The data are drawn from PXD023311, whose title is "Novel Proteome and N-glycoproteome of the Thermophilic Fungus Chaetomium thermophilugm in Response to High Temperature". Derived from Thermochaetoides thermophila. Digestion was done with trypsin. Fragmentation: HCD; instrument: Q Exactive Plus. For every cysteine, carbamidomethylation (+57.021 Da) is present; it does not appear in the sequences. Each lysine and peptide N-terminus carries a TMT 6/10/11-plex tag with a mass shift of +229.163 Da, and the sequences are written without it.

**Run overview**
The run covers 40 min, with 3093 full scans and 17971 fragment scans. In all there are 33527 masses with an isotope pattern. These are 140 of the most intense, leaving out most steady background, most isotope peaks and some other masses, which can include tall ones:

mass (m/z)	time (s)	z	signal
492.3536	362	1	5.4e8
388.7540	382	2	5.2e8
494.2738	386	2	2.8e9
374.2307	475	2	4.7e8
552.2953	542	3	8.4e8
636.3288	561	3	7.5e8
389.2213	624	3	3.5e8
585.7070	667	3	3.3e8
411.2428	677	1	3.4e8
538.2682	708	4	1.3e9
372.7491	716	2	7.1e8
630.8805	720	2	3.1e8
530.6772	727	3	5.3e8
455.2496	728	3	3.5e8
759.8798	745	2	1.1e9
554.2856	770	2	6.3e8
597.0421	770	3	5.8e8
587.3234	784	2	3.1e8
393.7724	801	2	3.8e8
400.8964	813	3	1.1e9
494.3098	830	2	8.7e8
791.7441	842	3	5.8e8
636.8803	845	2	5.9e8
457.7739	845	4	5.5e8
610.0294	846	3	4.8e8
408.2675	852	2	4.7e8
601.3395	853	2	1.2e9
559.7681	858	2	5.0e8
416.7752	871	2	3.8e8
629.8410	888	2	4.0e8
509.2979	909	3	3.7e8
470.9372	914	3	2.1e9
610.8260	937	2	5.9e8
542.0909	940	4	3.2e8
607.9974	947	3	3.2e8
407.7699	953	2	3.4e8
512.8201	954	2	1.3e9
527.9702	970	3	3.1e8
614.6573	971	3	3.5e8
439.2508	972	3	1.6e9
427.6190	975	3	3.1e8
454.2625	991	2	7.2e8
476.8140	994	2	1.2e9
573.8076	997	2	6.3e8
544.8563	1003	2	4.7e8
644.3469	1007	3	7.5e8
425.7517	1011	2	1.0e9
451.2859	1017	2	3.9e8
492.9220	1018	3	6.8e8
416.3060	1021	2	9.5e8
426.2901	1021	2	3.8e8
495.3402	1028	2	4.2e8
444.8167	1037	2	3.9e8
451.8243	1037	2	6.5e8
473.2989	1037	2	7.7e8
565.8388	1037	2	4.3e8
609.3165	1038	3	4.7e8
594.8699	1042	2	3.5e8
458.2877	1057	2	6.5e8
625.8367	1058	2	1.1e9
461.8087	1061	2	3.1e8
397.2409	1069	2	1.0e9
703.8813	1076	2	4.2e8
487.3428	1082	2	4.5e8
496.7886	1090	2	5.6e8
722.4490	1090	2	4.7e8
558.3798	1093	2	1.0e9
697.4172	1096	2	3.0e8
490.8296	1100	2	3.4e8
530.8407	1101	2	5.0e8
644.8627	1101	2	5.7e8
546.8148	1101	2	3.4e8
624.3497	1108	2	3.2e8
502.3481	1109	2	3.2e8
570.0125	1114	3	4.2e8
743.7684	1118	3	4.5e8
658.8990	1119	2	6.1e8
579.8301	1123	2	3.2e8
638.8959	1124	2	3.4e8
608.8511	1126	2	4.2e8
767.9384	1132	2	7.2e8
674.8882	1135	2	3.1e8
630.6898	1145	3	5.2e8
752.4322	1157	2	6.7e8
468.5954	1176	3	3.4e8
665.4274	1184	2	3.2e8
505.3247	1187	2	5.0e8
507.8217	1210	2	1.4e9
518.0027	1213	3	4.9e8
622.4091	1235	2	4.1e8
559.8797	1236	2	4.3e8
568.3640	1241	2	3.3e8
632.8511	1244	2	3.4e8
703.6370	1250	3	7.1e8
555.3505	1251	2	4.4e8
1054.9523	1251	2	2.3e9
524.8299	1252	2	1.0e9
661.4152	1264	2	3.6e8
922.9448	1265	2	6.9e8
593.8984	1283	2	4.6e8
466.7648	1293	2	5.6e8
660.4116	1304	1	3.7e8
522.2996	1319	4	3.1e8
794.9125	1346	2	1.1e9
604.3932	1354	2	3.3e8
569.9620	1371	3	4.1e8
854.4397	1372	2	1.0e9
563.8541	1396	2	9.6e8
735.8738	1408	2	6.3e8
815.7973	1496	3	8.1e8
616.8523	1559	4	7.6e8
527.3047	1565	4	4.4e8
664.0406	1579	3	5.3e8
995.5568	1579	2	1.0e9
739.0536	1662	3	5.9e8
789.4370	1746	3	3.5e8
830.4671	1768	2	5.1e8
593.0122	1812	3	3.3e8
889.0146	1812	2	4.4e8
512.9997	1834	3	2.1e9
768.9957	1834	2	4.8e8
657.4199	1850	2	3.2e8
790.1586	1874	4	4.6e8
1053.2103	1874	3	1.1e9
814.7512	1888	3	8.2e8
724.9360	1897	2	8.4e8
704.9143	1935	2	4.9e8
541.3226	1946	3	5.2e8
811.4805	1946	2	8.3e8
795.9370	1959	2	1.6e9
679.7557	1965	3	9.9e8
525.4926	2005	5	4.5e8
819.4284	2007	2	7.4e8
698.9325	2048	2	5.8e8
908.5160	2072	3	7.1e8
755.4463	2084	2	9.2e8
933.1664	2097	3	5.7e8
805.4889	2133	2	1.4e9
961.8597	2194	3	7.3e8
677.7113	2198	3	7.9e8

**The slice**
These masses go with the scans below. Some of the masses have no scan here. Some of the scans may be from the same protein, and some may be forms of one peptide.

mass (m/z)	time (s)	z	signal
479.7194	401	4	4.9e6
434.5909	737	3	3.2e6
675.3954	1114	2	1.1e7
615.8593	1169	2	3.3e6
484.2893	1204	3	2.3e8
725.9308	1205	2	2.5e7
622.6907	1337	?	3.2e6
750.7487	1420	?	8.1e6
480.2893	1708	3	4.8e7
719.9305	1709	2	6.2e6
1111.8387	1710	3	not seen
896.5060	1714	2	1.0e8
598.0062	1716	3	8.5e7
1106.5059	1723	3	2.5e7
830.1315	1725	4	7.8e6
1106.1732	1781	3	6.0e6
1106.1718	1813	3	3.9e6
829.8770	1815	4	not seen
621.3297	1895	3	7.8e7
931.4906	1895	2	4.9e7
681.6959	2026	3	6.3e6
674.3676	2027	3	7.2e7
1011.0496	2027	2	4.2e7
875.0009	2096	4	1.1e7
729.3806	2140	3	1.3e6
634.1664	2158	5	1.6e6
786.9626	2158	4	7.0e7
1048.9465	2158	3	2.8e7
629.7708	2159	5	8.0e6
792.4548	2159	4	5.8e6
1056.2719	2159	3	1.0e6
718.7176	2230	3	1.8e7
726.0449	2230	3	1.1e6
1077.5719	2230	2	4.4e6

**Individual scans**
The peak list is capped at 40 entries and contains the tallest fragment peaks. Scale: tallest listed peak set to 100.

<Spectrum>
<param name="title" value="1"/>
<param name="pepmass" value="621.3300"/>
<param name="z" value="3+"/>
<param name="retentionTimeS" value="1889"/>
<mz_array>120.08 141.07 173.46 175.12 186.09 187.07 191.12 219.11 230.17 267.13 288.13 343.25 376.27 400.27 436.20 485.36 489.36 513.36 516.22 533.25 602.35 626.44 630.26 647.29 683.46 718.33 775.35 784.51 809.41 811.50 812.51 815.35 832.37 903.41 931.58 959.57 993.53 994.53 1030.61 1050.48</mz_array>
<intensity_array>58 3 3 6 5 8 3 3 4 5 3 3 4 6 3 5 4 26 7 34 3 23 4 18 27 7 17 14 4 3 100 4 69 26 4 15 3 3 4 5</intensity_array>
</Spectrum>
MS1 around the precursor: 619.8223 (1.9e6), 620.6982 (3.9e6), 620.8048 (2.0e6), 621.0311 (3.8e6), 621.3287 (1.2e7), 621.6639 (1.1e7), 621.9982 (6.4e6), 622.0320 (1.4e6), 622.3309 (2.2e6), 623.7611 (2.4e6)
Identified fragments: 812.51 -> b6 | 832.37 -> y8 | 120.08 -> imm. F | 533.25 -> y4 | 683.46 -> b5 | 903.41 -> y9 | 513.36 -> b3 | 626.44 -> b4 | 647.29 -> y5 | 775.35 -> y7 | 959.57 -> b7 | 784.51 -> a6 | 187.07 -> internal-GE | 718.33 -> y6 | 516.22 -> y4-NH3 | 175.12 -> y1 | 400.27 -> b2 | 485.36 -> a3 | 1050.48 -> y10 | 267.13 -> y4++ | 186.09 -> internal-AN | 1030.61 -> b8 | 815.35 -> y8-NH3 | 630.26 -> y5-NH3 | 931.58 -> a7 | 230.17 -> intact tag | 191.12 -> internal-FA-CO | 219.11 -> internal-FA | 436.20 -> y3 | 343.25 -> b1
First choice: LGILGEFAGGANPTCR, secure
Source protein: cellulase (CTHT_0055880, G0SC45, Chaetomium thermophilum)

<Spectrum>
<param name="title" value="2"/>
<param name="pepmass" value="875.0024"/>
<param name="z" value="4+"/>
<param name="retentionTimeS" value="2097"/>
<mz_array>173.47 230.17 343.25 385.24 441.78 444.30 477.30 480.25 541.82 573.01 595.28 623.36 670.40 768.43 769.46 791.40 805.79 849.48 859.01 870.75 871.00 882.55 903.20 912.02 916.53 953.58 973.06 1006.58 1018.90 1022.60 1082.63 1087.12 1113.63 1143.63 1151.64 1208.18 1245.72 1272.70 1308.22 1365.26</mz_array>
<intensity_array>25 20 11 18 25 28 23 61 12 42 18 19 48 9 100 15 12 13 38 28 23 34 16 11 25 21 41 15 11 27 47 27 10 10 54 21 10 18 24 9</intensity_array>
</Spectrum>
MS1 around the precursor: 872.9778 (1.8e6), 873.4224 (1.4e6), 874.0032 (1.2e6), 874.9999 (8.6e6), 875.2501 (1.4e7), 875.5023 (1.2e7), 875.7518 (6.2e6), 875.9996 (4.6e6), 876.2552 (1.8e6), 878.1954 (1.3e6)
Identified fragments: 769.46 -> b5 | 480.25 -> y4 | 1151.64 -> y16++ | 670.40 -> b4 | 1082.63 -> b8 | 573.01 -> y11+++ | 973.06 -> y13++ | 859.01 -> y11++ | 882.55 -> b6 | 444.30 -> b2 | 870.75 -> precursor-NH3++++ | 1087.12 -> y15++ | 1022.60 -> y14++ | 916.53 -> y12++ | 1308.22 -> y19++ | 871.00 -> precursor-NH3++++ iso1 | 953.58 -> b7 | 1208.18 -> y17++ | 230.17 -> intact tag | 623.36 -> y9++ | 1272.70 -> y18++ | 595.28 -> y5 | 1006.58 -> b21+++ | 791.40 -> y7 | 805.79 -> y17+++ | 343.25 -> b1 | 1245.72 -> y9
First choice: LTPEVLAEIEEVLDNKPKPVN[Deamidated]TFGR, secure
Source protein: NADP-dependent oxidoreductase domain-containing protein (CTHT_0073980, G0SI00, Chaetomium thermophilum)

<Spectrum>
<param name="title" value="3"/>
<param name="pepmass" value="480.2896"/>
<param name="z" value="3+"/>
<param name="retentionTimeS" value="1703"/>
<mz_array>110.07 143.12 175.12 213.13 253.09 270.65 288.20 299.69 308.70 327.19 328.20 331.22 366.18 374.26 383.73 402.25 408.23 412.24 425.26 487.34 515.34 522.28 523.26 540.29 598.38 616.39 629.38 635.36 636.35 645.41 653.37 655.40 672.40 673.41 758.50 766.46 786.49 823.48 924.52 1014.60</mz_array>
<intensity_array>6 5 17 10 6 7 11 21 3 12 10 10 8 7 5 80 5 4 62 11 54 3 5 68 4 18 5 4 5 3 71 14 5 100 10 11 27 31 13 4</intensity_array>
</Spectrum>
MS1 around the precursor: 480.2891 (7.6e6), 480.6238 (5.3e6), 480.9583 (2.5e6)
Identified fragments: 673.41 -> b5 | 402.25 -> b2 | 653.37 -> y5 | 540.29 -> y4 | 425.26 -> y3 | 515.34 -> b3 | 823.48 -> y7 | 786.49 -> b6 | 616.39 -> b4 | 175.12 -> y1 | 655.40 -> b5-H2O | 924.52 -> y8 | 327.19 -> y5++ | 487.34 -> a3 | 288.20 -> y2 | 766.46 -> y6 | 758.50 -> a6 | 213.13 -> y3++ | 331.22 -> b1 | 366.18 -> internal-LDH | 270.65 -> y4++ | 374.26 -> a2 | 110.07 -> imm. H | 253.09 -> internal-DH | 523.26 -> y4-NH3 | 408.23 -> y3-NH3 | 636.35 -> y5-NH3 | 383.73 -> y6++ | 598.38 -> b4-H2O | 1014.60 -> b8 | 412.24 -> y7++ | 635.36 -> y5-H2O | 645.41 -> a5 | 522.28 -> y4-H2O
First choice: TAITGLLDHLR, secure
Source protein: cellulase (CTHT_0055880, G0SC45, Chaetomium thermophilum)

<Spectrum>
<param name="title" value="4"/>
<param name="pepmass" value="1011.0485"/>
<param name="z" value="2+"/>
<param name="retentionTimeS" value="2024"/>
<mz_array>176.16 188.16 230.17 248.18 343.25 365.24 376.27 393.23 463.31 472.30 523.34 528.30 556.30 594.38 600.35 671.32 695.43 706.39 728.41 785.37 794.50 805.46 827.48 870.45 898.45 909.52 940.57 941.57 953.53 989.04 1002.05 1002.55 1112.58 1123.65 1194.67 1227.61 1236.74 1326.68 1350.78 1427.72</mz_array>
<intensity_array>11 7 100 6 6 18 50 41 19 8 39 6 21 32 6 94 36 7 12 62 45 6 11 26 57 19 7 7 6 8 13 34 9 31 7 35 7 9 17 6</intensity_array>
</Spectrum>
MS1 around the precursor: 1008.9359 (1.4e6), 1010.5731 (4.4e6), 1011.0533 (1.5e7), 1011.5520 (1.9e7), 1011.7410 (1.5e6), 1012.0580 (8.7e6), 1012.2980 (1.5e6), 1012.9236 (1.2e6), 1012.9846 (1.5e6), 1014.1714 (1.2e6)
Identified fragments: 230.17 -> intact tag | 671.32 -> b3 | 785.37 -> b4 | 898.45 -> b5 | 376.27 -> y1 | 794.50 -> y5 | 393.23 -> b1 | 523.34 -> y2 | 695.43 -> y4 | 1227.61 -> b8 | 594.38 -> y3 | 1123.65 -> y8 | 870.45 -> a5 | 556.30 -> b2 | 909.52 -> y6 | 365.24 -> a1 | 1350.78 -> y10 | 1002.05 -> precursor-H2O++ | 1326.68 -> b9 | 1112.58 -> b7 | 1236.74 -> y9 | 1427.72 -> b10 | 528.30 -> a2
First choice: YYDNIITDVTAFK, secure
Source protein: cellulase (CTHT_0055880, G0SC45, Chaetomium thermophilum)

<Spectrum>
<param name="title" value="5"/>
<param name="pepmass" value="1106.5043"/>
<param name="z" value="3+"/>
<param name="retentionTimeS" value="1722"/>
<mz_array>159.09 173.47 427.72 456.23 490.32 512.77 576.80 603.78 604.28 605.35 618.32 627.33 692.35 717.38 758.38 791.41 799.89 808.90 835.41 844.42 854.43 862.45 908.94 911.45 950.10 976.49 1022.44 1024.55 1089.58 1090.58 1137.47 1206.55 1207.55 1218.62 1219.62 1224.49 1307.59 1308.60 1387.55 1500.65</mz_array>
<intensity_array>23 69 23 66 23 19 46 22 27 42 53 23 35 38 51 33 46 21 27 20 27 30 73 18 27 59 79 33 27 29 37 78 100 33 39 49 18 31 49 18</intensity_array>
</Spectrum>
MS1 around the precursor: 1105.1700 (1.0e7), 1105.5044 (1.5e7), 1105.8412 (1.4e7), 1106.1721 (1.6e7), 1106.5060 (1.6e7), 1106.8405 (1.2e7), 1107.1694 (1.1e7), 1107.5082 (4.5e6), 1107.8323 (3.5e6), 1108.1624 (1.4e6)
Identified fragments: 1022.44 -> y9 | 908.94 -> b14++ | 456.23 -> b6++ | 618.32 -> b9-H2O++ | 758.38 -> b11++ | 1224.49 -> y11 | 1387.55 -> y12 | 576.80 -> b8++ | 799.89 -> b12-H2O++ | 717.38 -> b4 | 1137.47 -> y10 | 692.35 -> b10-NH3++ | 1024.55 -> b7 | 854.43 -> b5 | 835.41 -> b13-H2O++ | 159.09 -> imm. W | 627.33 -> b9++ | 427.72 -> b5++ | 808.90 -> b12++ | 844.42 -> b13++ | 512.77 -> b7++ | 1500.65 -> y13 | 911.45 -> b6
First choice: TAWEHGIQTFDTAEIYSN[Deamidated]GACEIEMGR via the M+1 peak, probable
Source protein: NADP-dependent oxidoreductase domain-containing protein (CTHT_0073980, G0SI00, Chaetomium thermophilum)

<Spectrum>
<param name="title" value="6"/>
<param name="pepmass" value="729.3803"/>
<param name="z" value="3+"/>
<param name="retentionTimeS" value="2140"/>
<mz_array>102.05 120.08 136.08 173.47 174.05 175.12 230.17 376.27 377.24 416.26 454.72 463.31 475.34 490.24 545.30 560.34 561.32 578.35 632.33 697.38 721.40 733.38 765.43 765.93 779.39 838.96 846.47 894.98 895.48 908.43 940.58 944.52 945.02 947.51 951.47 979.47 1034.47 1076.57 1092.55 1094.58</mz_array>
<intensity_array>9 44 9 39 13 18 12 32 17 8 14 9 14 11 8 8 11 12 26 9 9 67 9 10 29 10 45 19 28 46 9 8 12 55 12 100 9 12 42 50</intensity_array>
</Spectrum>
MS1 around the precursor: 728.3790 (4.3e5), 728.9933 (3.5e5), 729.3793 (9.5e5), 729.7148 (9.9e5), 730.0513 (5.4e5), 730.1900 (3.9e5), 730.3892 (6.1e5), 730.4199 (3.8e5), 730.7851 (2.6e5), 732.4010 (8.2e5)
Identified fragments: 979.47 -> b6 | 733.38 -> y6 | 947.51 -> y8 | 1094.58 -> y9 | 908.43 -> b5 | 846.47 -> y7 | 120.08 -> imm. F | 1092.55 -> b7 | 779.39 -> b4 | 632.33 -> y5 | 175.12 -> y1 | 377.24 -> b1 | 1076.57 -> y9-H2O | 951.47 -> a6 | 230.17 -> intact tag | 561.32 -> b3 | 102.05 -> imm. E | 416.26 -> y3 | 545.30 -> y4
First choice: FPSW[Dioxidation]EALFTLTSEQLR, probable
Source protein: Small ribosomal subunit protein mS41 (CTHT_0061600, G0SFC9, Chaetomium thermophilum)

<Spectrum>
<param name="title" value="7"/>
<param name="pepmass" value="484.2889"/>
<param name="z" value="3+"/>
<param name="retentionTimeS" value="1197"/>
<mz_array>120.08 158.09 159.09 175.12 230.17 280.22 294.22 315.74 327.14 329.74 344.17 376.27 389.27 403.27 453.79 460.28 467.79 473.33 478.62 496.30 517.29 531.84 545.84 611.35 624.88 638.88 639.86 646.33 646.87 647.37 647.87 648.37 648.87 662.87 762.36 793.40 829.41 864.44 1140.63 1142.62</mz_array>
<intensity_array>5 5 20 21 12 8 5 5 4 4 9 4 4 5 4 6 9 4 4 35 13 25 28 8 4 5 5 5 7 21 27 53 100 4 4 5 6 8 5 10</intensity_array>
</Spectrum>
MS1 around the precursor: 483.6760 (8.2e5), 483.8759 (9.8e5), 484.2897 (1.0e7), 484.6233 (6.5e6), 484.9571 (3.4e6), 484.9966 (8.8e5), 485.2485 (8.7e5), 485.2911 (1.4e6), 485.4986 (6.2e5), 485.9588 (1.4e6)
Identified fragments: 496.30 -> b5++ | 545.84 -> b6++ | 175.12 -> y1 | 159.09 -> imm. W | 517.29 -> y4 | 230.17 -> intact tag | 467.79 -> b4++ | 344.17 -> y2-NH3 | 864.44 -> y7 | 294.22 -> b1++ | 646.33 -> y5 | 638.88 -> b7++ | 120.08 -> imm. F | 158.09 -> y1-NH3 | 793.40 -> y6 | 403.27 -> b3++ | 329.74 -> b2++
First choice: KAFEGVWR, secure
Source protein: aldehyde dehydrogenase (NAD(+)) (CTHT_0006570, G0RYG1, Chaetomium thermophilum)

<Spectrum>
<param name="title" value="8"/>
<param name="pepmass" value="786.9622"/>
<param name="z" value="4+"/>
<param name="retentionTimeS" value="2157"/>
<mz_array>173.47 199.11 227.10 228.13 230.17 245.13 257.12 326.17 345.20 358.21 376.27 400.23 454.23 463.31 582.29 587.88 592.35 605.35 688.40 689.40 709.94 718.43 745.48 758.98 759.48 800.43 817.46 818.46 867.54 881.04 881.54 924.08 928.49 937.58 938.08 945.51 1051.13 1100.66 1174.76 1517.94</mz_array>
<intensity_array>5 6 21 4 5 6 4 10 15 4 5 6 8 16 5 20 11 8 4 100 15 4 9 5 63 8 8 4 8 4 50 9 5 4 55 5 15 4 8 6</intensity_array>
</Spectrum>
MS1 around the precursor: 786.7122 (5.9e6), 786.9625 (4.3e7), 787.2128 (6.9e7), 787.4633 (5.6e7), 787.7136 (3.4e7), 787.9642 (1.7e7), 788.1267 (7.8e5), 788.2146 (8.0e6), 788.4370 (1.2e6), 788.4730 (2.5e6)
Identified fragments: 689.40 -> y4 | 759.48 -> b9++ | 938.08 -> b12++ | 881.54 -> b11++ | 227.10 -> internal-PE | 587.88 -> b6++ | 463.31 -> y2 | 345.20 -> y4++ | 1051.13 -> b14++ | 709.94 -> b8++ | 592.35 -> y3 | 326.17 -> internal-PEV | 1174.76 -> b6 | 454.23 -> internal-PEVQ | 800.43 -> y5-NH3 | 605.35 -> b3 | 817.46 -> y5 | 199.11 -> internal-PE-CO | 1517.94 -> b9 | 245.13 -> internal-PF | 400.23 -> y5-H2O++ | 376.27 -> y1 | 582.29 -> internal-PEVQQ | 945.51 -> y6 | 928.49 -> y6-NH3 | 230.17 -> intact tag | 228.13 -> internal-VQ | 358.21 -> internal-PFL | 1100.66 -> b15++ | 257.12 -> internal-QQ | 718.43 -> b4
First choice: FLDLVKPFVPFLPEVQQPESK, secure
Source protein: Translocon Sec61/SecY plug domain-containing protein (CTHT_0069570, G0SHC8, Chaetomium thermophilum)

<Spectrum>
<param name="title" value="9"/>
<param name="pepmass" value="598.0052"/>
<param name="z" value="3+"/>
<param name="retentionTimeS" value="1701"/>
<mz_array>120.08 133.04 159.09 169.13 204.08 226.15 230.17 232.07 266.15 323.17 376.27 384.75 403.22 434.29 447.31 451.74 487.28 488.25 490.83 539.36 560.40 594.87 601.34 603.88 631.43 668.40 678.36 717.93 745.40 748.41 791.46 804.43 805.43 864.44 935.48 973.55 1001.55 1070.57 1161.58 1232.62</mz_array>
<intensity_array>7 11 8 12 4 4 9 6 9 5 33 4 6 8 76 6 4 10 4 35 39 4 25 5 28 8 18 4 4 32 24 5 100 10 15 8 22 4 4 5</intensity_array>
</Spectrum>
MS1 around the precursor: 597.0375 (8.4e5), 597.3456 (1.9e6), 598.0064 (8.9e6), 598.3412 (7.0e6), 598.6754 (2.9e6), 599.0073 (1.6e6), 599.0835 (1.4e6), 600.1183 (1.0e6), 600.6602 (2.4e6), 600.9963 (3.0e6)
Identified fragments: 805.43 -> b5 | 447.31 -> y2 | 560.40 -> y3 | 376.27 -> y1 | 748.41 -> b4 | 631.43 -> y4 | 601.34 -> b3 | 791.46 -> y5 | 1001.55 -> b7 | 133.04 -> imm. C(cam) | 488.25 -> b2 | 230.17 -> intact tag | 973.55 -> a7 | 120.08 -> imm. F | 232.07 -> internal-CA | 1232.62 -> b9 | 204.08 -> internal-CA-CO | 1161.58 -> b8
First choice: EEIFGPVCAIAK, secure
Source protein: aldehyde dehydrogenase (NAD(+)) (CTHT_0006570, G0RYG1, Chaetomium thermophilum)

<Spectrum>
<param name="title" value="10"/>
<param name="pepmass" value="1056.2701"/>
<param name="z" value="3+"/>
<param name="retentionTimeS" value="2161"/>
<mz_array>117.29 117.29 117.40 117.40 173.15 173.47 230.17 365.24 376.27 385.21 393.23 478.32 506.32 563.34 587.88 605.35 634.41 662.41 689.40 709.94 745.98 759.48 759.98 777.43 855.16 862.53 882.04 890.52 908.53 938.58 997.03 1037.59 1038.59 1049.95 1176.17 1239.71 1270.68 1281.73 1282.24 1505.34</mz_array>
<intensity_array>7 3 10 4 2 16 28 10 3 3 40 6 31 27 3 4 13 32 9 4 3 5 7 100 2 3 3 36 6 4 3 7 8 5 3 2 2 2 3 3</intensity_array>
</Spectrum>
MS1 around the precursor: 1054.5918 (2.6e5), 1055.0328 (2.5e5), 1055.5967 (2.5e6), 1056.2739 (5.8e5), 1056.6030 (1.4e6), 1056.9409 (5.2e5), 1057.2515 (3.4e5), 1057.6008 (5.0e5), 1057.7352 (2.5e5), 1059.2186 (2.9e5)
Identified fragments: 230.17 -> intact tag | 689.40 -> y4 | 759.98 -> b9++ iso1 | 759.48 -> b9++ | 605.35 -> b3 | 709.94 -> b8++ | 587.88 -> b6++ | 997.03 -> y15++ | 376.27 -> y1 | 1281.73 -> y18++ | 1239.71 -> b17++
First choice: FLDLVKPFVPFLPEVQQPESK and a sodium ion in place of a proton (+21.982 Da), position not fixed by the fragments, uncertain
Source protein: Translocon Sec61/SecY plug domain-containing protein (CTHT_0069570, G0SHC8, Chaetomium thermophilum), if the peptide is right

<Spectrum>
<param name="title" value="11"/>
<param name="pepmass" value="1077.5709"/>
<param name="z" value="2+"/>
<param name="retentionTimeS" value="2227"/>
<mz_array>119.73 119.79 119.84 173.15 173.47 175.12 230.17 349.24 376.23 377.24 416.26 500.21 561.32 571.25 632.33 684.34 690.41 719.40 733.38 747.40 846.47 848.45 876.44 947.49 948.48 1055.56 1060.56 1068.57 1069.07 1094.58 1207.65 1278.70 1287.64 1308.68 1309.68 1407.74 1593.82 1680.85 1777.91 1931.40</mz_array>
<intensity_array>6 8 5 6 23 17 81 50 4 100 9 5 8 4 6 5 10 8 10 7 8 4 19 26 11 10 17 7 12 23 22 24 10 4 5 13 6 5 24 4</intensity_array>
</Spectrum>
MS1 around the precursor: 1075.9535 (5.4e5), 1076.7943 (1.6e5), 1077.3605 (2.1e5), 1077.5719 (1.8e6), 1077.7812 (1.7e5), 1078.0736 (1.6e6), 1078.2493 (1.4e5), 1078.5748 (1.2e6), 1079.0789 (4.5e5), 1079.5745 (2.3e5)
Compared with scan 6, the neutral mass is about 31.99 Da lighter. Shared peaks include that scan's b1, b3, y1, y3, y5, y6, y7 and y9. Shifted by that mass: that scan's b4 to 747.40, b5 to 876.44, b7 to 1060.56.
Identified fragments: 377.24 -> b1 | 230.17 -> intact tag | 349.24 -> a1 | 1777.91 -> y15 | 1278.70 -> y11 | 1094.58 -> y9 | 876.44 -> b5 | 175.12 -> y1 | 1060.56 -> b7 | 1407.74 -> y12 | 1069.07 -> precursor-NH3++ | 733.38 -> y6 | 416.26 -> y3 | 846.47 -> y7 | 561.32 -> b3 | 719.40 -> a4 | 1068.57 -> precursor-H2O++ | 747.40 -> b4 | 632.33 -> y5 | 1593.82 -> y13 | 1309.68 -> b9 iso1 | 500.21 -> internal-PSWE | 684.34 -> internal-PSWEAL | 1680.85 -> y14 | 571.25 -> internal-PSWEA | 848.45 -> a5 | 1308.68 -> b9
First choice: FPSWEALFTLTSEQLR, secure
Source protein: Small ribosomal subunit protein mS41 (CTHT_0061600, G0SFC9, Chaetomium thermophilum)

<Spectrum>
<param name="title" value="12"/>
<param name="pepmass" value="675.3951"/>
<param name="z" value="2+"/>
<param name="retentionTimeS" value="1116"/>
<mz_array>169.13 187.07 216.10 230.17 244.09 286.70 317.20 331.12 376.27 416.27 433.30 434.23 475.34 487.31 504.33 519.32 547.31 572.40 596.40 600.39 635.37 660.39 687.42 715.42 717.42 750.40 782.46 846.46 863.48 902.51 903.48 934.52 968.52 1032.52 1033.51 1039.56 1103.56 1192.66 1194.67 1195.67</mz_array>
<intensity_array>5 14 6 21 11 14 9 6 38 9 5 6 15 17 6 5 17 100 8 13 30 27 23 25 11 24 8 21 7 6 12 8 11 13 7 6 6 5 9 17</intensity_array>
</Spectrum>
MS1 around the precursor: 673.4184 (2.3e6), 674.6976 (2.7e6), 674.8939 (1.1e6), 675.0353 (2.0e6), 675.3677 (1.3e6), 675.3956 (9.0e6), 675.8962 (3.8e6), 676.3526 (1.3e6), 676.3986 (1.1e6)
Identified fragments: 572.40 -> a4 | 376.27 -> y1 | 635.37 -> y4 | 715.42 -> b5 | 750.40 -> y5 | 687.42 -> a5 | 846.46 -> b6 | 230.17 -> intact tag | 487.31 -> b3 | 600.39 -> b4 | 317.20 -> b1 | 416.27 -> b2 | 934.52 -> y7 | 863.48 -> y6 | 504.33 -> y3 | 433.30 -> y2
First choice: SVAIN[Deamidated]MAGK, secure
Source protein: aldehyde dehydrogenase (NAD(+)) (CTHT_0006570, G0RYG1, Chaetomium thermophilum)

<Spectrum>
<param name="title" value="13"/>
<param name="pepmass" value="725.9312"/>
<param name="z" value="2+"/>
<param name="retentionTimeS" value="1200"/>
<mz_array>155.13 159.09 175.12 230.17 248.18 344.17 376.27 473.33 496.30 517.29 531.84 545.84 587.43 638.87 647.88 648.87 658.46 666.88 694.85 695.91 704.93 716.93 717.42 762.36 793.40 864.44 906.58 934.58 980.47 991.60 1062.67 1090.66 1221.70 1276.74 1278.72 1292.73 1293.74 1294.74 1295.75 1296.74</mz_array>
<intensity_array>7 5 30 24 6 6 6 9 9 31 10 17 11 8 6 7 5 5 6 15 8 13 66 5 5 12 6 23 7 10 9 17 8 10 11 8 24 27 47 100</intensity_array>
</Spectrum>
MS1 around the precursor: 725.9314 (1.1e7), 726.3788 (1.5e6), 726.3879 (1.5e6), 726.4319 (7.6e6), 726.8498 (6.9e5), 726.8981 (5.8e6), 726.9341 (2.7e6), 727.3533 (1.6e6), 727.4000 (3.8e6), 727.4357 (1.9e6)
The same neutral mass as scan 7, in a different charge state and at about the same time. Recurring here: that scan's b5++, b6++, b7++, y1, y4, y6 and y7.
Identified fragments: 717.42 -> precursor-NH3++ | 517.29 -> y4 | 175.12 -> y1 | 230.17 -> intact tag | 934.58 -> b4 | 545.84 -> b6++ | 1090.66 -> b6 | 716.93 -> precursor-H2O++ | 864.44 -> y7 | 587.43 -> b1 | 991.60 -> b5 | 1276.74 -> b7 | 1062.67 -> a6 | 496.30 -> b5++ | 638.87 -> b7++ | 344.17 -> y2-NH3 | 906.58 -> a4 | 658.46 -> b2 | 159.09 -> imm. W | 793.40 -> y6
First choice: KAFEGVWR, secure
Source protein: aldehyde dehydrogenase (NAD(+)) (CTHT_0006570, G0RYG1, Chaetomium thermophilum)

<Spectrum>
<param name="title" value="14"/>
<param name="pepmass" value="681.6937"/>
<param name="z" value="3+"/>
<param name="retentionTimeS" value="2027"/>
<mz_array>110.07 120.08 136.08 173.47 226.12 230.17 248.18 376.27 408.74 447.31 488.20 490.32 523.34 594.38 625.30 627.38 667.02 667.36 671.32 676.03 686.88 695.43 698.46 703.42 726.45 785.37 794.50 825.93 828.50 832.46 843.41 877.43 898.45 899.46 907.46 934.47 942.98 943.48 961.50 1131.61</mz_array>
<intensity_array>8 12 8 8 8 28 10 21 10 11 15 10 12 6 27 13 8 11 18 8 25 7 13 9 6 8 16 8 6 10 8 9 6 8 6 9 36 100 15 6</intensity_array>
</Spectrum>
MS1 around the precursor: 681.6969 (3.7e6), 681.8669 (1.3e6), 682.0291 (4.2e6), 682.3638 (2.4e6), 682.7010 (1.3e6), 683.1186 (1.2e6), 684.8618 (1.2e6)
Compared with scan 4, the neutral mass is about 21.98 Da heavier. Recurring here: scan 4's b3, b4, b5, y1, y2, y3, y4 and y5.
Identified fragments: 230.17 -> intact tag | 686.88 -> y10++ | 376.27 -> y1 | 671.32 -> b3 | 794.50 -> y5 | 523.34 -> y2 | 120.08 -> imm. F | 136.08 -> imm. Y | 785.37 -> b4 | 825.93 -> y12++ | 676.03 -> precursor-NH3+++ | 695.43 -> y4 | 594.38 -> y3 | 898.45 -> b5
First choice: YYDNIITDVTAFK, carrying a sodium ion in place of a proton (+21.982 Da) at an undetermined site, probable
Source protein: cellulase (CTHT_0055880, G0SC45, Chaetomium thermophilum)

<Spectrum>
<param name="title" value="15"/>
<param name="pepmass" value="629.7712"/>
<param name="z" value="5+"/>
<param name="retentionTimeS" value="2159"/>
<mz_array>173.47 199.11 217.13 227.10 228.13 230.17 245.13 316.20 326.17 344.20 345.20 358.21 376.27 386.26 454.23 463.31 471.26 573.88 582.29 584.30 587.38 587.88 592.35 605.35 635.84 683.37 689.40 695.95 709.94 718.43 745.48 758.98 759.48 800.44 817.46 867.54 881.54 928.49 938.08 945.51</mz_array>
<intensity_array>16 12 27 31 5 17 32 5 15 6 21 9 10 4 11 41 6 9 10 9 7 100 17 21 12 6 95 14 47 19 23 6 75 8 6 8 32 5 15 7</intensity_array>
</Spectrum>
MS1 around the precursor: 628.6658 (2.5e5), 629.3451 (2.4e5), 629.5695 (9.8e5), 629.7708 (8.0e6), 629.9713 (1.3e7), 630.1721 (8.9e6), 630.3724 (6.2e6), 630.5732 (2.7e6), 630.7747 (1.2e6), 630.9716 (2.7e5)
Same neutral mass as scan 8, at another charge and at about the same time. Shared peaks include scan 8's b12++, y1, y2, y3, y4, y4++, y5 and y6.
Identified fragments: 587.88 -> b6++ | 689.40 -> y4 | 759.48 -> b9++ | 709.94 -> b8++ | 463.31 -> y2 | 245.13 -> internal-PF | 881.54 -> b11++ | 227.10 -> internal-PE | 217.13 -> internal-PF-CO | 605.35 -> b3 | 345.20 -> y4++ | 718.43 -> b4 | 230.17 -> intact tag | 592.35 -> y3 | 326.17 -> internal-PEV | 938.08 -> b12++ | 635.84 -> y9++ | 199.11 -> internal-PE-CO | 454.23 -> internal-PEVQ | 582.29 -> internal-PEVQQ | 376.27 -> y1 | 584.30 -> internal-PFLPE | 358.21 -> internal-PFL | 800.44 -> y5-NH3 | 945.51 -> y6 | 683.37 -> y10-H2O++ | 344.20 -> internal-PFV | 817.46 -> y5 | 228.13 -> internal-VQ | 928.49 -> y6-NH3
First choice: FLDLVKPFVPFLPEVQQPESK, secure
Source protein: Translocon Sec61/SecY plug domain-containing protein (CTHT_0069570, G0SHC8, Chaetomium thermophilum)

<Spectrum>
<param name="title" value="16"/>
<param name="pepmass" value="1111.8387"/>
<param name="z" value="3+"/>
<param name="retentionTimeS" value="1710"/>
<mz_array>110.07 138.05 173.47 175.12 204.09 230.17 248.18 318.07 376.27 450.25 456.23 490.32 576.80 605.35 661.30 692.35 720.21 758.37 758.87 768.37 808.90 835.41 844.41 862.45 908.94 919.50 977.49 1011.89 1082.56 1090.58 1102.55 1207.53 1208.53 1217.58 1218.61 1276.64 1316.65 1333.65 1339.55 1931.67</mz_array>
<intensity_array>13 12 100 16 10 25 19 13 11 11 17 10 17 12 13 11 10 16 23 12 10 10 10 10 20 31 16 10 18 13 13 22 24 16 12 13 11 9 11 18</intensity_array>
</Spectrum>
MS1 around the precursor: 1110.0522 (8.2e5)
Identified fragments: 230.17 -> intact tag | 758.87 -> b11++ iso1 | 908.94 -> b14++ | 576.80 -> b8++ | 456.23 -> b6++ | 758.37 -> b11++ | 175.12 -> y1 | 110.07 -> imm. H | 692.35 -> b10-NH3++ | 1339.55 -> y12-CH4SO | 808.90 -> b12++ | 835.41 -> b13-H2O++ | 844.41 -> b13++
First choice: TAWEHGIQTFDTAEIYSN[Deamidated]GACEIEM[Oxidation]GR via the M+1 peak, favoured; else TAWEHGIQTFDTAEIYSNGACEIEM[Oxidation]GR via the M+2 peak, outside chance
Source protein: NADP-dependent oxidoreductase domain-containing protein (CTHT_0073980, G0SI00, Chaetomium thermophilum)

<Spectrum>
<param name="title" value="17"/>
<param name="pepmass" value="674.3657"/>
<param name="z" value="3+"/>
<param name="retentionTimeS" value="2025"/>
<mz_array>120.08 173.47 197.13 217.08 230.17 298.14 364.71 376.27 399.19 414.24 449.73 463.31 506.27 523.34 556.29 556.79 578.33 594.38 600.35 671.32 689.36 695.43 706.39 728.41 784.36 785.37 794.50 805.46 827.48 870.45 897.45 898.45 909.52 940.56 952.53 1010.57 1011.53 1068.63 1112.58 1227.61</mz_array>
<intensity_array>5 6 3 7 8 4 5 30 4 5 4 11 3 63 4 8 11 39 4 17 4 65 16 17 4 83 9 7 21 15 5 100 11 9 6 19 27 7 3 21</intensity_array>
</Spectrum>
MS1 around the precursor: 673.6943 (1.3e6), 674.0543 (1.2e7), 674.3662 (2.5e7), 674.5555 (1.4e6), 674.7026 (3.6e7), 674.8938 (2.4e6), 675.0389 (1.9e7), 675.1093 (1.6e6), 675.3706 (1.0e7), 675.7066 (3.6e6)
The same neutral mass as scan 4, at another charge and at about the same time. Shared peaks include scan 4's b7, b8, y1, y2, y3, y4, y5 and y6.
Identified fragments: 898.45 -> b5 | 785.37 -> b4 | 695.43 -> y4 | 523.34 -> y2 | 594.38 -> y3 | 376.27 -> y1 | 1011.53 -> b6 | 1227.61 -> b8 | 1010.57 -> y7 | 671.32 -> b3 | 870.45 -> a5 | 909.52 -> y6 | 794.50 -> y5 | 230.17 -> intact tag | 217.08 -> internal-TD | 120.08 -> imm. F | 556.29 -> b2 | 1112.58 -> b7
First choice: YYDNIITDVTAFK, probable
Source protein: cellulase (CTHT_0055880, G0SC45, Chaetomium thermophilum)

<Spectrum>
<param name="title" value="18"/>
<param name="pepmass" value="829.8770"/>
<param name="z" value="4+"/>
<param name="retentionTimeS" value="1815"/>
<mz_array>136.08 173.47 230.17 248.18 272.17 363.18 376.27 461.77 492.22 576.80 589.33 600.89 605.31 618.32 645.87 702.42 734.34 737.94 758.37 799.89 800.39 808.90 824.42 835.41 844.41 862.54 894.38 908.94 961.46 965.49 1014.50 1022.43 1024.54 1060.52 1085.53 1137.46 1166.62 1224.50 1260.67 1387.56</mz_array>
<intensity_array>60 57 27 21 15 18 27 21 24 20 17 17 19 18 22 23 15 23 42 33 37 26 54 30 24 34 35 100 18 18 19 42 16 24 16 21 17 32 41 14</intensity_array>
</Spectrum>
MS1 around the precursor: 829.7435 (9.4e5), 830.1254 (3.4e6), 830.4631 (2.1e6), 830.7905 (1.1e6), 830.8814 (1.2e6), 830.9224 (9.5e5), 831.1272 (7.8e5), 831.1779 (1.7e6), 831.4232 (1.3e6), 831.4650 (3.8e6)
Identified fragments: 908.94 -> b14++ | 136.08 -> imm. Y | 1022.43 -> y9 | 758.37 -> b11++ | 800.39 -> b12-H2O++ iso1 | 894.38 -> y7 | 799.89 -> b12-H2O++ | 1224.50 -> y11 | 835.41 -> b13-H2O++ | 230.17 -> intact tag | 808.90 -> b12++ | 844.41 -> b13++ | 492.22 -> y4 | 1137.46 -> y10 | 576.80 -> b8++ | 605.31 -> y5 | 618.32 -> b9-H2O++ | 363.18 -> y3 | 1024.54 -> b7 | 734.34 -> y6 | 1387.56 -> y12
First choice: TAWEHGIQTFDTAEIYSN[Deamidated]GACEIEMGR, probable
Source protein: NADP-dependent oxidoreductase domain-containing protein (CTHT_0073980, G0SI00, Chaetomium thermophilum)

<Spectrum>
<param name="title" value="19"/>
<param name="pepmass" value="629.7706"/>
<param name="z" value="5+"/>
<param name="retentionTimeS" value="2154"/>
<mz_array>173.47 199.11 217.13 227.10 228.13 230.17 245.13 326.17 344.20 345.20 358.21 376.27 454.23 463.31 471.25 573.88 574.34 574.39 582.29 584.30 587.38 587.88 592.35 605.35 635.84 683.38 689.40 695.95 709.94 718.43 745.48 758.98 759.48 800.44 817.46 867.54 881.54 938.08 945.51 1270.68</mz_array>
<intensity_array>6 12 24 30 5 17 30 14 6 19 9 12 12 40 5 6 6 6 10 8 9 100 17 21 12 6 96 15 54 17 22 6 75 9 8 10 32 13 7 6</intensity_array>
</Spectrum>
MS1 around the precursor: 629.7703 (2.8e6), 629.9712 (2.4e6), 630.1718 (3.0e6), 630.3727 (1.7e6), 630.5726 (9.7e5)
The same precursor as scan 15 and at about the same time. Shared peaks include scan 15's y1, y2, y3, y4, y4++, y5, y6 and y9++.
Identified fragments: 587.88 -> b6++ | 689.40 -> y4 | 759.48 -> b9++ | 709.94 -> b8++ | 463.31 -> y2 | 881.54 -> b11++ | 227.10 -> internal-PE | 245.13 -> internal-PF | 217.13 -> internal-PF-CO | 605.35 -> b3 | 345.20 -> y4++ | 718.43 -> b4 | 592.35 -> y3 | 230.17 -> intact tag | 326.17 -> internal-PEV | 938.08 -> b12++ | 376.27 -> y1 | 635.84 -> y9++ | 199.11 -> internal-PE-CO | 454.23 -> internal-PEVQ | 582.29 -> internal-PEVQQ | 358.21 -> internal-PFL | 800.44 -> y5-NH3 | 584.30 -> internal-PFLPE | 817.46 -> y5 | 945.51 -> y6 | 344.20 -> internal-PFV | 574.34 -> y3-H2O | 683.38 -> y10-H2O++ | 1270.68 -> y9 | 228.13 -> internal-VQ
First choice: FLDLVKPFVPFLPEVQQPESK, secure
Source protein: Translocon Sec61/SecY plug domain-containing protein (CTHT_0069570, G0SHC8, Chaetomium thermophilum)

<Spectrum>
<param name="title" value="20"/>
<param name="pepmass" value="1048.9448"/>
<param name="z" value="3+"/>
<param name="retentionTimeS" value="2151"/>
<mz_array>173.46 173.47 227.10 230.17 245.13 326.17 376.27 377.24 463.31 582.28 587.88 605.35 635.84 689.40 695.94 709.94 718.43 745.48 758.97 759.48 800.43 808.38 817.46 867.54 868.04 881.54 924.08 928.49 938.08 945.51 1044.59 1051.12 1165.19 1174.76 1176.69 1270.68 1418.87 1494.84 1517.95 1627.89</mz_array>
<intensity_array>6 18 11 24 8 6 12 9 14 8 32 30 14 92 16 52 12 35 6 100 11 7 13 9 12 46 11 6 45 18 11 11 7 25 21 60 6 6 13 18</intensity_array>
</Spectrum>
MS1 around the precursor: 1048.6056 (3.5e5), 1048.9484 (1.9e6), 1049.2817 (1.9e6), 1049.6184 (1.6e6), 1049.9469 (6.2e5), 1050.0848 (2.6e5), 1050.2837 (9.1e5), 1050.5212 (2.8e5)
Same neutral mass as scan 19, in a different charge state and at about the same time. Recurring here: scan 19's b12++, y1, y2, y4, y5, y6, y9 and y9++.
Identified fragments: 759.48 -> b9++ | 689.40 -> y4 | 1270.68 -> y9 | 709.94 -> b8++ | 881.54 -> b11++ | 938.08 -> b12++ | 587.88 -> b6++ | 605.35 -> b3 | 1174.76 -> b6 | 230.17 -> intact tag | 1627.89 -> y12 | 945.51 -> y6 | 635.84 -> y9++ | 463.31 -> y2 | 1517.95 -> b9 | 817.46 -> y5 | 376.27 -> y1 | 718.43 -> b4 | 1044.59 -> y7 | 227.10 -> internal-PE | 1051.12 -> b14++ | 800.43 -> y5-NH3 | 377.24 -> b1 | 245.13 -> internal-PF | 582.28 -> internal-PEVQQ | 928.49 -> y6-NH3 | 326.17 -> internal-PEV | 1418.87 -> b8
First choice: FLDLVKPFVPFLPEVQQPESK, secure
Source protein: Translocon Sec61/SecY plug domain-containing protein (CTHT_0069570, G0SHC8, Chaetomium thermophilum)

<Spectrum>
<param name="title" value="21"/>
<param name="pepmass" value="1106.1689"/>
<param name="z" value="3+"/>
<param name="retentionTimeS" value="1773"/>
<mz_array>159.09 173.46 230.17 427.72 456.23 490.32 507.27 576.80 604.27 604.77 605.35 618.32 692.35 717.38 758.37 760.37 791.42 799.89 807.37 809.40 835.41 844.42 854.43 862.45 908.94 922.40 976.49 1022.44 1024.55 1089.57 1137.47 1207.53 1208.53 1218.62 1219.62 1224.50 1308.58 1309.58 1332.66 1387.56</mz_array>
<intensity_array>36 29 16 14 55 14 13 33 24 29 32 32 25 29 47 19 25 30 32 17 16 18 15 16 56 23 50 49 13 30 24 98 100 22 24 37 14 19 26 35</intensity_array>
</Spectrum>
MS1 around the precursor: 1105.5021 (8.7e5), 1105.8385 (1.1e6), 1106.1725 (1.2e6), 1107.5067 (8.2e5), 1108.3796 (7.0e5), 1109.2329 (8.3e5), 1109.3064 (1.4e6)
Same neutral mass as scan 18, in a different charge state. The peaks in common include scan 18's b8++, b11++, b13++, b14++, y9, y10, y11 and y12.
Identified fragments: 908.94 -> b14++ | 456.23 -> b6++ | 1022.44 -> y9 | 758.37 -> b11++ | 1224.50 -> y11 | 159.09 -> imm. W | 1387.56 -> y12 | 576.80 -> b8++ | 618.32 -> b9-H2O++ | 799.89 -> b12-H2O++ | 717.38 -> b4 | 692.35 -> b10-NH3++ | 1137.47 -> y10 | 844.42 -> b13++ | 835.41 -> b13-H2O++ | 230.17 -> intact tag | 854.43 -> b5 | 427.72 -> b5++ | 1024.55 -> b7
First choice: TAWEHGIQTFDTAEIYSN[Deamidated]GACEIEMGR, probable
Source protein: NADP-dependent oxidoreductase domain-containing protein (CTHT_0073980, G0SI00, Chaetomium thermophilum)

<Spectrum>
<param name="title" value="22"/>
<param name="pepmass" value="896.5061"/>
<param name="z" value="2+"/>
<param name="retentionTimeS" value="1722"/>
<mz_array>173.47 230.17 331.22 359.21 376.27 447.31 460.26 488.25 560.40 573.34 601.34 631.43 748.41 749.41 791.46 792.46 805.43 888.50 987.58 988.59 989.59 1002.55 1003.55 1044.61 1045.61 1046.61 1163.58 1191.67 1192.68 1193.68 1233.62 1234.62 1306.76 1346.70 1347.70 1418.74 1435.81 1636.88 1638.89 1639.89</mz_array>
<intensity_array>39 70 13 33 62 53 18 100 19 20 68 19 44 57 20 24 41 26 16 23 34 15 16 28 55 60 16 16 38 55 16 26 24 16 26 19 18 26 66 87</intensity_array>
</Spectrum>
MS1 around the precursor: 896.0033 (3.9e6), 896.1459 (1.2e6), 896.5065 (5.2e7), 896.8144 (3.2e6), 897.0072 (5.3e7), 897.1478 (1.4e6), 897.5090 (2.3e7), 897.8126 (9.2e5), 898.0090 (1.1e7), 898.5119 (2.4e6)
Same neutral mass as scan 9, in a different charge state and at about the same time. The peaks in common include that scan's b3, b4, b5, y1, y2, y3, y4 and y5.
Identified fragments: 488.25 -> b2 | 230.17 -> intact tag | 601.34 -> b3 | 376.27 -> y1 | 447.31 -> y2 | 748.41 -> b4 | 805.43 -> b5 | 359.21 -> b1 | 1044.61 -> y8 | 791.46 -> y5 | 573.34 -> a3 | 560.40 -> y3 | 631.43 -> y4 | 460.26 -> a2 | 1191.67 -> y9 | 987.58 -> y7 | 331.22 -> a1
First choice: EEIFGPVCAIAK, secure
Source protein: aldehyde dehydrogenase (NAD(+)) (CTHT_0006570, G0RYG1, Chaetomium thermophilum)

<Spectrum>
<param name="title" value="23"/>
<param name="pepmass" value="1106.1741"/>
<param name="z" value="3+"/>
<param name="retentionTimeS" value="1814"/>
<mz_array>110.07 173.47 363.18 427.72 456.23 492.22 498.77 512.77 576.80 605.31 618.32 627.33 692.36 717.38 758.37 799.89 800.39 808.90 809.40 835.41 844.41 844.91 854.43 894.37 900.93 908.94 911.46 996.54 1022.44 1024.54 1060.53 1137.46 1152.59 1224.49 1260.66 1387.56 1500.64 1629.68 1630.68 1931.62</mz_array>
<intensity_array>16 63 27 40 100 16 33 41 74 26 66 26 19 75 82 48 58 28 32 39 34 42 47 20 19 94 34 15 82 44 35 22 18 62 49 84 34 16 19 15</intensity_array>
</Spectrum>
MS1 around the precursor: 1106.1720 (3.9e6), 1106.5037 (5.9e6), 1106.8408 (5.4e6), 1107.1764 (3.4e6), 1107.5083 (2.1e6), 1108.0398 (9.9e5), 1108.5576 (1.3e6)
The same precursor as scan 21. The peaks in common include scan 21's b8++, b11++, b13++, b14++, y9, y10, y11 and y12.
Identified fragments: 456.23 -> b6++ | 908.94 -> b14++ | 1387.56 -> y12 | 758.37 -> b11++ | 1022.44 -> y9 | 717.38 -> b4 | 576.80 -> b8++ | 618.32 -> b9-H2O++ | 1224.49 -> y11 | 800.39 -> b12-H2O++ iso1 | 799.89 -> b12-H2O++ | 854.43 -> b5 | 1024.54 -> b7 | 844.91 -> b13++ iso1 | 512.77 -> b7++ | 427.72 -> b5++ | 835.41 -> b13-H2O++ | 844.41 -> b13++ | 1500.64 -> y13 | 911.46 -> b6 | 809.40 -> b12++ iso1 | 808.90 -> b12++ | 363.18 -> y3 | 627.33 -> b9++ | 605.31 -> y5 | 1137.46 -> y10 | 894.37 -> y7 | 1630.68 -> y14 iso1 | 1152.59 -> b8 | 1629.68 -> y14 | 110.07 -> imm. H | 492.22 -> y4 | 996.54 -> a7
First choice: TAWEHGIQTFDTAEIYSN[Deamidated]GACEIEMGR, secure
Source protein: NADP-dependent oxidoreductase domain-containing protein (CTHT_0073980, G0SI00, Chaetomium thermophilum)

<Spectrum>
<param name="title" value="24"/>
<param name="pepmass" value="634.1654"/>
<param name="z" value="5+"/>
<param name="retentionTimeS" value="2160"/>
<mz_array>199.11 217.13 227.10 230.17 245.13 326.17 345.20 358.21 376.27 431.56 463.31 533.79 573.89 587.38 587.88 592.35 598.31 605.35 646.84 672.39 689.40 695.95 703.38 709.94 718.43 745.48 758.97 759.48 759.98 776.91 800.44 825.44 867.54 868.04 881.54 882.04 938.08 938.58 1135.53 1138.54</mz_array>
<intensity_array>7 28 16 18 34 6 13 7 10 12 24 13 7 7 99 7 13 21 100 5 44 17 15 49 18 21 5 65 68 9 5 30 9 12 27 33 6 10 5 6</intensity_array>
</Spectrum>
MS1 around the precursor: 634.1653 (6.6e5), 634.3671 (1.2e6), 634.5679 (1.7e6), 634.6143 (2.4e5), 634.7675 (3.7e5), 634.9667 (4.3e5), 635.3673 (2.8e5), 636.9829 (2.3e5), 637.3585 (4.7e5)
Relative to scan 8, this peptide measures about 21.97 Da heavier. The peaks in common include that scan's b9++, b11++, b12++, y1, y2, y3, y4 and y4++.
Identified fragments: 646.84 -> y9++ | 587.88 -> b6++ | 759.98 -> b9++ iso1 | 759.48 -> b9++ | 709.94 -> b8++ | 689.40 -> y4 | 245.13 -> internal-PF | 882.04 -> b11++ iso1 | 825.44 -> y12++ | 217.13 -> internal-PF-CO | 881.54 -> b11++ | 463.31 -> y2 | 605.35 -> b3 | 230.17 -> intact tag | 718.43 -> b4 | 227.10 -> internal-PE | 703.38 -> y10++ | 598.31 -> y8++ | 345.20 -> y4++ | 376.27 -> y1 | 938.58 -> b12++ iso1 | 776.91 -> y11++ | 358.21 -> internal-PFL | 199.11 -> internal-PE-CO | 592.35 -> y3 | 938.08 -> b12++ | 800.44 -> y5-NH3
First choice: FLDLVKPFVPFLPEVQQPESK plus a sodium ion in place of a proton (+21.982 Da), site not determined, probable
Source protein: Translocon Sec61/SecY plug domain-containing protein (CTHT_0069570, G0SHC8, Chaetomium thermophilum)

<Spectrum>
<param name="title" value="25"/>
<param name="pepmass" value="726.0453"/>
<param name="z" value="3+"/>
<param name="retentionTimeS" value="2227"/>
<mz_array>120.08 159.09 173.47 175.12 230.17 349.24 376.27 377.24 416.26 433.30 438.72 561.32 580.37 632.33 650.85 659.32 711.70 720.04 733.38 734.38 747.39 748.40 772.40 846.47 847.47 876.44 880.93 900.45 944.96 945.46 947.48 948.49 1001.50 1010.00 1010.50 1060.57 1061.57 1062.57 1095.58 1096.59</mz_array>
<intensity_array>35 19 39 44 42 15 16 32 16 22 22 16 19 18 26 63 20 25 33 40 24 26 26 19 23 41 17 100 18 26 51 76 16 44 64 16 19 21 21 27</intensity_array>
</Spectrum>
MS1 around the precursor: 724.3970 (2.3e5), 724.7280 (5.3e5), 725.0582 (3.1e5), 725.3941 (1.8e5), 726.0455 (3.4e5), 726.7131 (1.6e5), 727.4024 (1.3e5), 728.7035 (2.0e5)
Identified fragments: -
First choice: not identified

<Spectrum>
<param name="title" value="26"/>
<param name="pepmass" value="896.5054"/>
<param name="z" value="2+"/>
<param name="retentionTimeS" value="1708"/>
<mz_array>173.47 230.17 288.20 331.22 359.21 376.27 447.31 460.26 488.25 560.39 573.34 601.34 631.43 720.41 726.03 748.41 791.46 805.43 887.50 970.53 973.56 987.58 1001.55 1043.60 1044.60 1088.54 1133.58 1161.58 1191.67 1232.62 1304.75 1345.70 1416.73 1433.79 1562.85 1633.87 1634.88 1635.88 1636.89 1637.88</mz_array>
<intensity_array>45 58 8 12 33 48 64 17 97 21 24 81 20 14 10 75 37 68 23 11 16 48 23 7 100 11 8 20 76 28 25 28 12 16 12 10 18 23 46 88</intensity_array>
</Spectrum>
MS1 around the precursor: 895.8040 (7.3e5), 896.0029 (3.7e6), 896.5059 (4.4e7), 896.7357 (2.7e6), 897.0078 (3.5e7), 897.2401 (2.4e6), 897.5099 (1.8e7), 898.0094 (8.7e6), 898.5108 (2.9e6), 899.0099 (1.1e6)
The same precursor as scan 22 and at about the same time. Shared peaks include scan 22's y1, y2, y3, y4, y5, y7, y8 and y9.
Identified fragments: 1044.60 -> y8 | 488.25 -> b2 | 601.34 -> b3 | 1191.67 -> y9 | 748.41 -> b4 | 805.43 -> b5 | 447.31 -> y2 | 230.17 -> intact tag | 987.58 -> y7 | 376.27 -> y1 | 791.46 -> y5 | 359.21 -> b1 | 1232.62 -> b9 | 1345.70 -> b10 | 1304.75 -> y10 | 573.34 -> a3 | 1001.55 -> b7 | 887.50 -> precursor-H2O++ | 560.39 -> y3 | 631.43 -> y4 | 1161.58 -> b8 | 460.26 -> a2 | 973.56 -> a7 | 1433.79 -> y11 | 720.41 -> a4 | 1416.73 -> b11 | 331.22 -> a1 | 1133.58 -> a8
First choice: EEIFGPVCAIAK, secure
Source protein: aldehyde dehydrogenase (NAD(+)) (CTHT_0006570, G0RYG1, Chaetomium thermophilum)

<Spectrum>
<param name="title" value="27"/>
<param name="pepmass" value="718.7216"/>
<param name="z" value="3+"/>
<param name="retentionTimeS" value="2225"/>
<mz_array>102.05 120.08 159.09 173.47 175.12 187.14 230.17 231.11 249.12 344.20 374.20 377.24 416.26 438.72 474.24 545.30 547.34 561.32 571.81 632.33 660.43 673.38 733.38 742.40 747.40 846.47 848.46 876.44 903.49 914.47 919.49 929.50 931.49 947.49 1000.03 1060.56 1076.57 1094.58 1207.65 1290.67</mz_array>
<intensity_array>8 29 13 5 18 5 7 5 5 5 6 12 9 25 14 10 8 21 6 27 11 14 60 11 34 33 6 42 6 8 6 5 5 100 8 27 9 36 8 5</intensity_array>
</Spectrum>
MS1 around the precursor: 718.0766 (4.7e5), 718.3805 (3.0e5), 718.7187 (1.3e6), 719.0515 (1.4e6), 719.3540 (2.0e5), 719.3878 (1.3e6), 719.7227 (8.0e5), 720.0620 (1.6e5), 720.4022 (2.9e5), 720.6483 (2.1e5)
The same neutral mass as scan 11, at another charge and at about the same time. The peaks in common include that scan's b5, b7, y1, y3, y5, y6, y7 and y9.
Identified fragments: 947.49 -> b6 | 733.38 -> y6 | 876.44 -> b5 | 1094.58 -> y9 | 747.40 -> b4 | 846.47 -> y7 | 120.08 -> imm. F | 1060.56 -> b7 | 632.33 -> y5 | 561.32 -> b3 | 175.12 -> y1 | 159.09 -> imm. W | 377.24 -> b1 | 545.30 -> y4 | 1076.57 -> y9-H2O | 416.26 -> y3 | 102.05 -> imm. E | 230.17 -> intact tag | 919.49 -> a6 | 1290.67 -> b9-H2O | 929.50 -> y8-H2O | 249.12 -> internal-FT | 231.11 -> internal-FT-H2O
First choice: FPSWEALFTLTSEQLR, probable
Source protein: Small ribosomal subunit protein mS41 (CTHT_0061600, G0SFC9, Chaetomium thermophilum)

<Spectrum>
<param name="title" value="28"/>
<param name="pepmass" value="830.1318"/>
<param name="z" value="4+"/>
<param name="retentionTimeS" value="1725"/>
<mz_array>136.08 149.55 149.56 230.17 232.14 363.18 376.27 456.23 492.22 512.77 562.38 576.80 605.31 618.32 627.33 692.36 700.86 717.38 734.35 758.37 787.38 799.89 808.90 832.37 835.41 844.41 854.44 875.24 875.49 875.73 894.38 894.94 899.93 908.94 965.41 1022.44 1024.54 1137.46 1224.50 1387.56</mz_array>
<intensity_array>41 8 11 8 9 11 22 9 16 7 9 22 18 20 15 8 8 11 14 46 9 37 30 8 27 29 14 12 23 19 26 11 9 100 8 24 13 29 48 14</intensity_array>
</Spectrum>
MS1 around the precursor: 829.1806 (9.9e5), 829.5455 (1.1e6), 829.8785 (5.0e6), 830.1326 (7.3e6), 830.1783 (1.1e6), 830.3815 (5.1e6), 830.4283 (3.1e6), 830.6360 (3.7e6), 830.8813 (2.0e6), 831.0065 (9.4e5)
Identified fragments: 908.94 -> b14++ | 1224.50 -> y11 | 758.37 -> b11++ | 136.08 -> imm. Y | 799.89 -> b12-H2O++ | 808.90 -> b12++ | 844.41 -> b13++ | 1137.46 -> y10 | 835.41 -> b13-H2O++ | 894.38 -> y7 | 1022.44 -> y9 | 576.80 -> b8++ | 618.32 -> b9-H2O++ | 605.31 -> y5 | 492.22 -> y4 | 627.33 -> b9++ | 734.35 -> y6 | 1387.56 -> y12 | 854.44 -> b5 | 1024.54 -> b7 | 363.18 -> y3 | 717.38 -> b4 | 456.23 -> b6++ | 232.14 -> y2 | 899.93 -> b14-H2O++ | 965.41 -> y8 | 230.17 -> intact tag | 700.86 -> b10++ | 512.77 -> b7++
First choice: TAWEHGIQTFDTAEIYSN[Deamidated]GACEIEMGR via the M+1 peak, probable
Source protein: NADP-dependent oxidoreductase domain-containing protein (CTHT_0073980, G0SI00, Chaetomium thermophilum)

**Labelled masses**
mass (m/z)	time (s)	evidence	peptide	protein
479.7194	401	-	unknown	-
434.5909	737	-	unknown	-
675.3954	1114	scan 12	SVAIN[Deamidated]MAGK	aldehyde dehydrogenase (NAD(+)) (G0RYG1)
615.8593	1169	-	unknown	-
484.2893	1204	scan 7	KAFEGVWR	aldehyde dehydrogenase (NAD(+)) (G0RYG1)
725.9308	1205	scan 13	KAFEGVWR	aldehyde dehydrogenase (NAD(+)) (G0RYG1)
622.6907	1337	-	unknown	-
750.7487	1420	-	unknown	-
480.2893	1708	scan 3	TAITGLLDHLR	cellulase (G0SC45)
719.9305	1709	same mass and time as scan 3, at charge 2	TAITGLLDHLR	cellulase (G0SC45)
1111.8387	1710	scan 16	TAWEHGIQTFDTAEIYSN[Deamidated]GACEIEM[Oxidation]GR via the M+1 peak (uncertain)	NADP-dependent oxidoreductase domain-containing protein (G0SI00)
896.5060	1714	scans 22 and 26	EEIFGPVCAIAK	aldehyde dehydrogenase (NAD(+)) (G0RYG1)
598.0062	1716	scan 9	EEIFGPVCAIAK	aldehyde dehydrogenase (NAD(+)) (G0RYG1)
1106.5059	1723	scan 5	TAWEHGIQTFDTAEIYSN[Deamidated]GACEIEMGR via the M+1 peak	NADP-dependent oxidoreductase domain-containing protein (G0SI00)
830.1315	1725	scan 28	TAWEHGIQTFDTAEIYSN[Deamidated]GACEIEMGR via the M+1 peak	NADP-dependent oxidoreductase domain-containing protein (G0SI00)
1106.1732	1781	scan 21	TAWEHGIQTFDTAEIYSN[Deamidated]GACEIEMGR	NADP-dependent oxidoreductase domain-containing protein (G0SI00)
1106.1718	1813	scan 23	TAWEHGIQTFDTAEIYSN[Deamidated]GACEIEMGR	NADP-dependent oxidoreductase domain-containing protein (G0SI00)
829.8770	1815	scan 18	TAWEHGIQTFDTAEIYSN[Deamidated]GACEIEMGR	NADP-dependent oxidoreductase domain-containing protein (G0SI00)
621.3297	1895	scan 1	LGILGEFAGGANPTCR	cellulase (G0SC45)
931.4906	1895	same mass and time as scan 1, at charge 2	LGILGEFAGGANPTCR	cellulase (G0SC45)
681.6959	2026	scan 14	YYDNIITDVTAFK and a sodium ion in place of a proton (+21.982 Da), position not fixed by the fragments	cellulase (G0SC45)
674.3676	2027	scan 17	YYDNIITDVTAFK	cellulase (G0SC45)
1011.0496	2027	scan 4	YYDNIITDVTAFK	cellulase (G0SC45)
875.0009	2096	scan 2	LTPEVLAEIEEVLDNKPKPVN[Deamidated]TFGR	NADP-dependent oxidoreductase domain-containing protein (G0SI00)
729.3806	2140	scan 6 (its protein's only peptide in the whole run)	FPSW[Dioxidation]EALFTLTSEQLR	Small ribosomal subunit protein mS41 (G0SFC9) (rests on one peptide)
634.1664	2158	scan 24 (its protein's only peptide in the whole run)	FLDLVKPFVPFLPEVQQPESK with a sodium ion in place of a proton (+21.982 Da); the site is not settled	Translocon Sec61/SecY plug domain-containing protein (G0SHC8) (rests on one peptide)
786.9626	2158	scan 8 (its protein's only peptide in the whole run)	FLDLVKPFVPFLPEVQQPESK	Translocon Sec61/SecY plug domain-containing protein (G0SHC8) (rests on one peptide)
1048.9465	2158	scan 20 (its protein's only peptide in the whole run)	FLDLVKPFVPFLPEVQQPESK	Translocon Sec61/SecY plug domain-containing protein (G0SHC8) (rests on one peptide)
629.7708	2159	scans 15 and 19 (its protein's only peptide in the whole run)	FLDLVKPFVPFLPEVQQPESK	Translocon Sec61/SecY plug domain-containing protein (G0SHC8) (rests on one peptide)
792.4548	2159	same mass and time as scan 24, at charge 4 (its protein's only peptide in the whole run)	FLDLVKPFVPFLPEVQQPESK, carrying a sodium ion in place of a proton (+21.982 Da) at an undetermined site	Translocon Sec61/SecY plug domain-containing protein (G0SHC8) (rests on one peptide)
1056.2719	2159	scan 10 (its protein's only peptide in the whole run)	FLDLVKPFVPFLPEVQQPESK with a sodium ion in place of a proton (+21.982 Da) (unlocalised) (only a guess)	Translocon Sec61/SecY plug domain-containing protein (G0SHC8), if the peptide is right (rests on one peptide)
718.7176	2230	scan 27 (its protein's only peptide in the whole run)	FPSWEALFTLTSEQLR	Small ribosomal subunit protein mS41 (G0SFC9) (rests on one peptide)
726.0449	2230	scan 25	unknown	-
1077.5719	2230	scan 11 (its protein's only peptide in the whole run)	FPSWEALFTLTSEQLR	Small ribosomal subunit protein mS41 (G0SFC9) (rests on one peptide)

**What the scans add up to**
- Scans 1, 3, 4, 14 and 17: 3 peptides of cellulase (CTHT_0055880, G0SC45, Chaetomium thermophilum). These scans cover residues 186-198 and 323-349 of its 385 residues.
- Scans 2, 5, 16, 18, 21, 23 and 28: 2 peptides of NADP-dependent oxidoreductase domain-containing protein (CTHT_0073980, G0SI00, Chaetomium thermophilum). These scans cover residues 54-80 and 327-351 of its 353 residues.
- Scans 7, 9, 12, 13, 22 and 26: 3 peptides of aldehyde dehydrogenase (NAD(+)) (CTHT_0006570, G0RYG1, Chaetomium thermophilum). These scans cover residues 161-168, 488-499 and 580-588 of its 590 residues.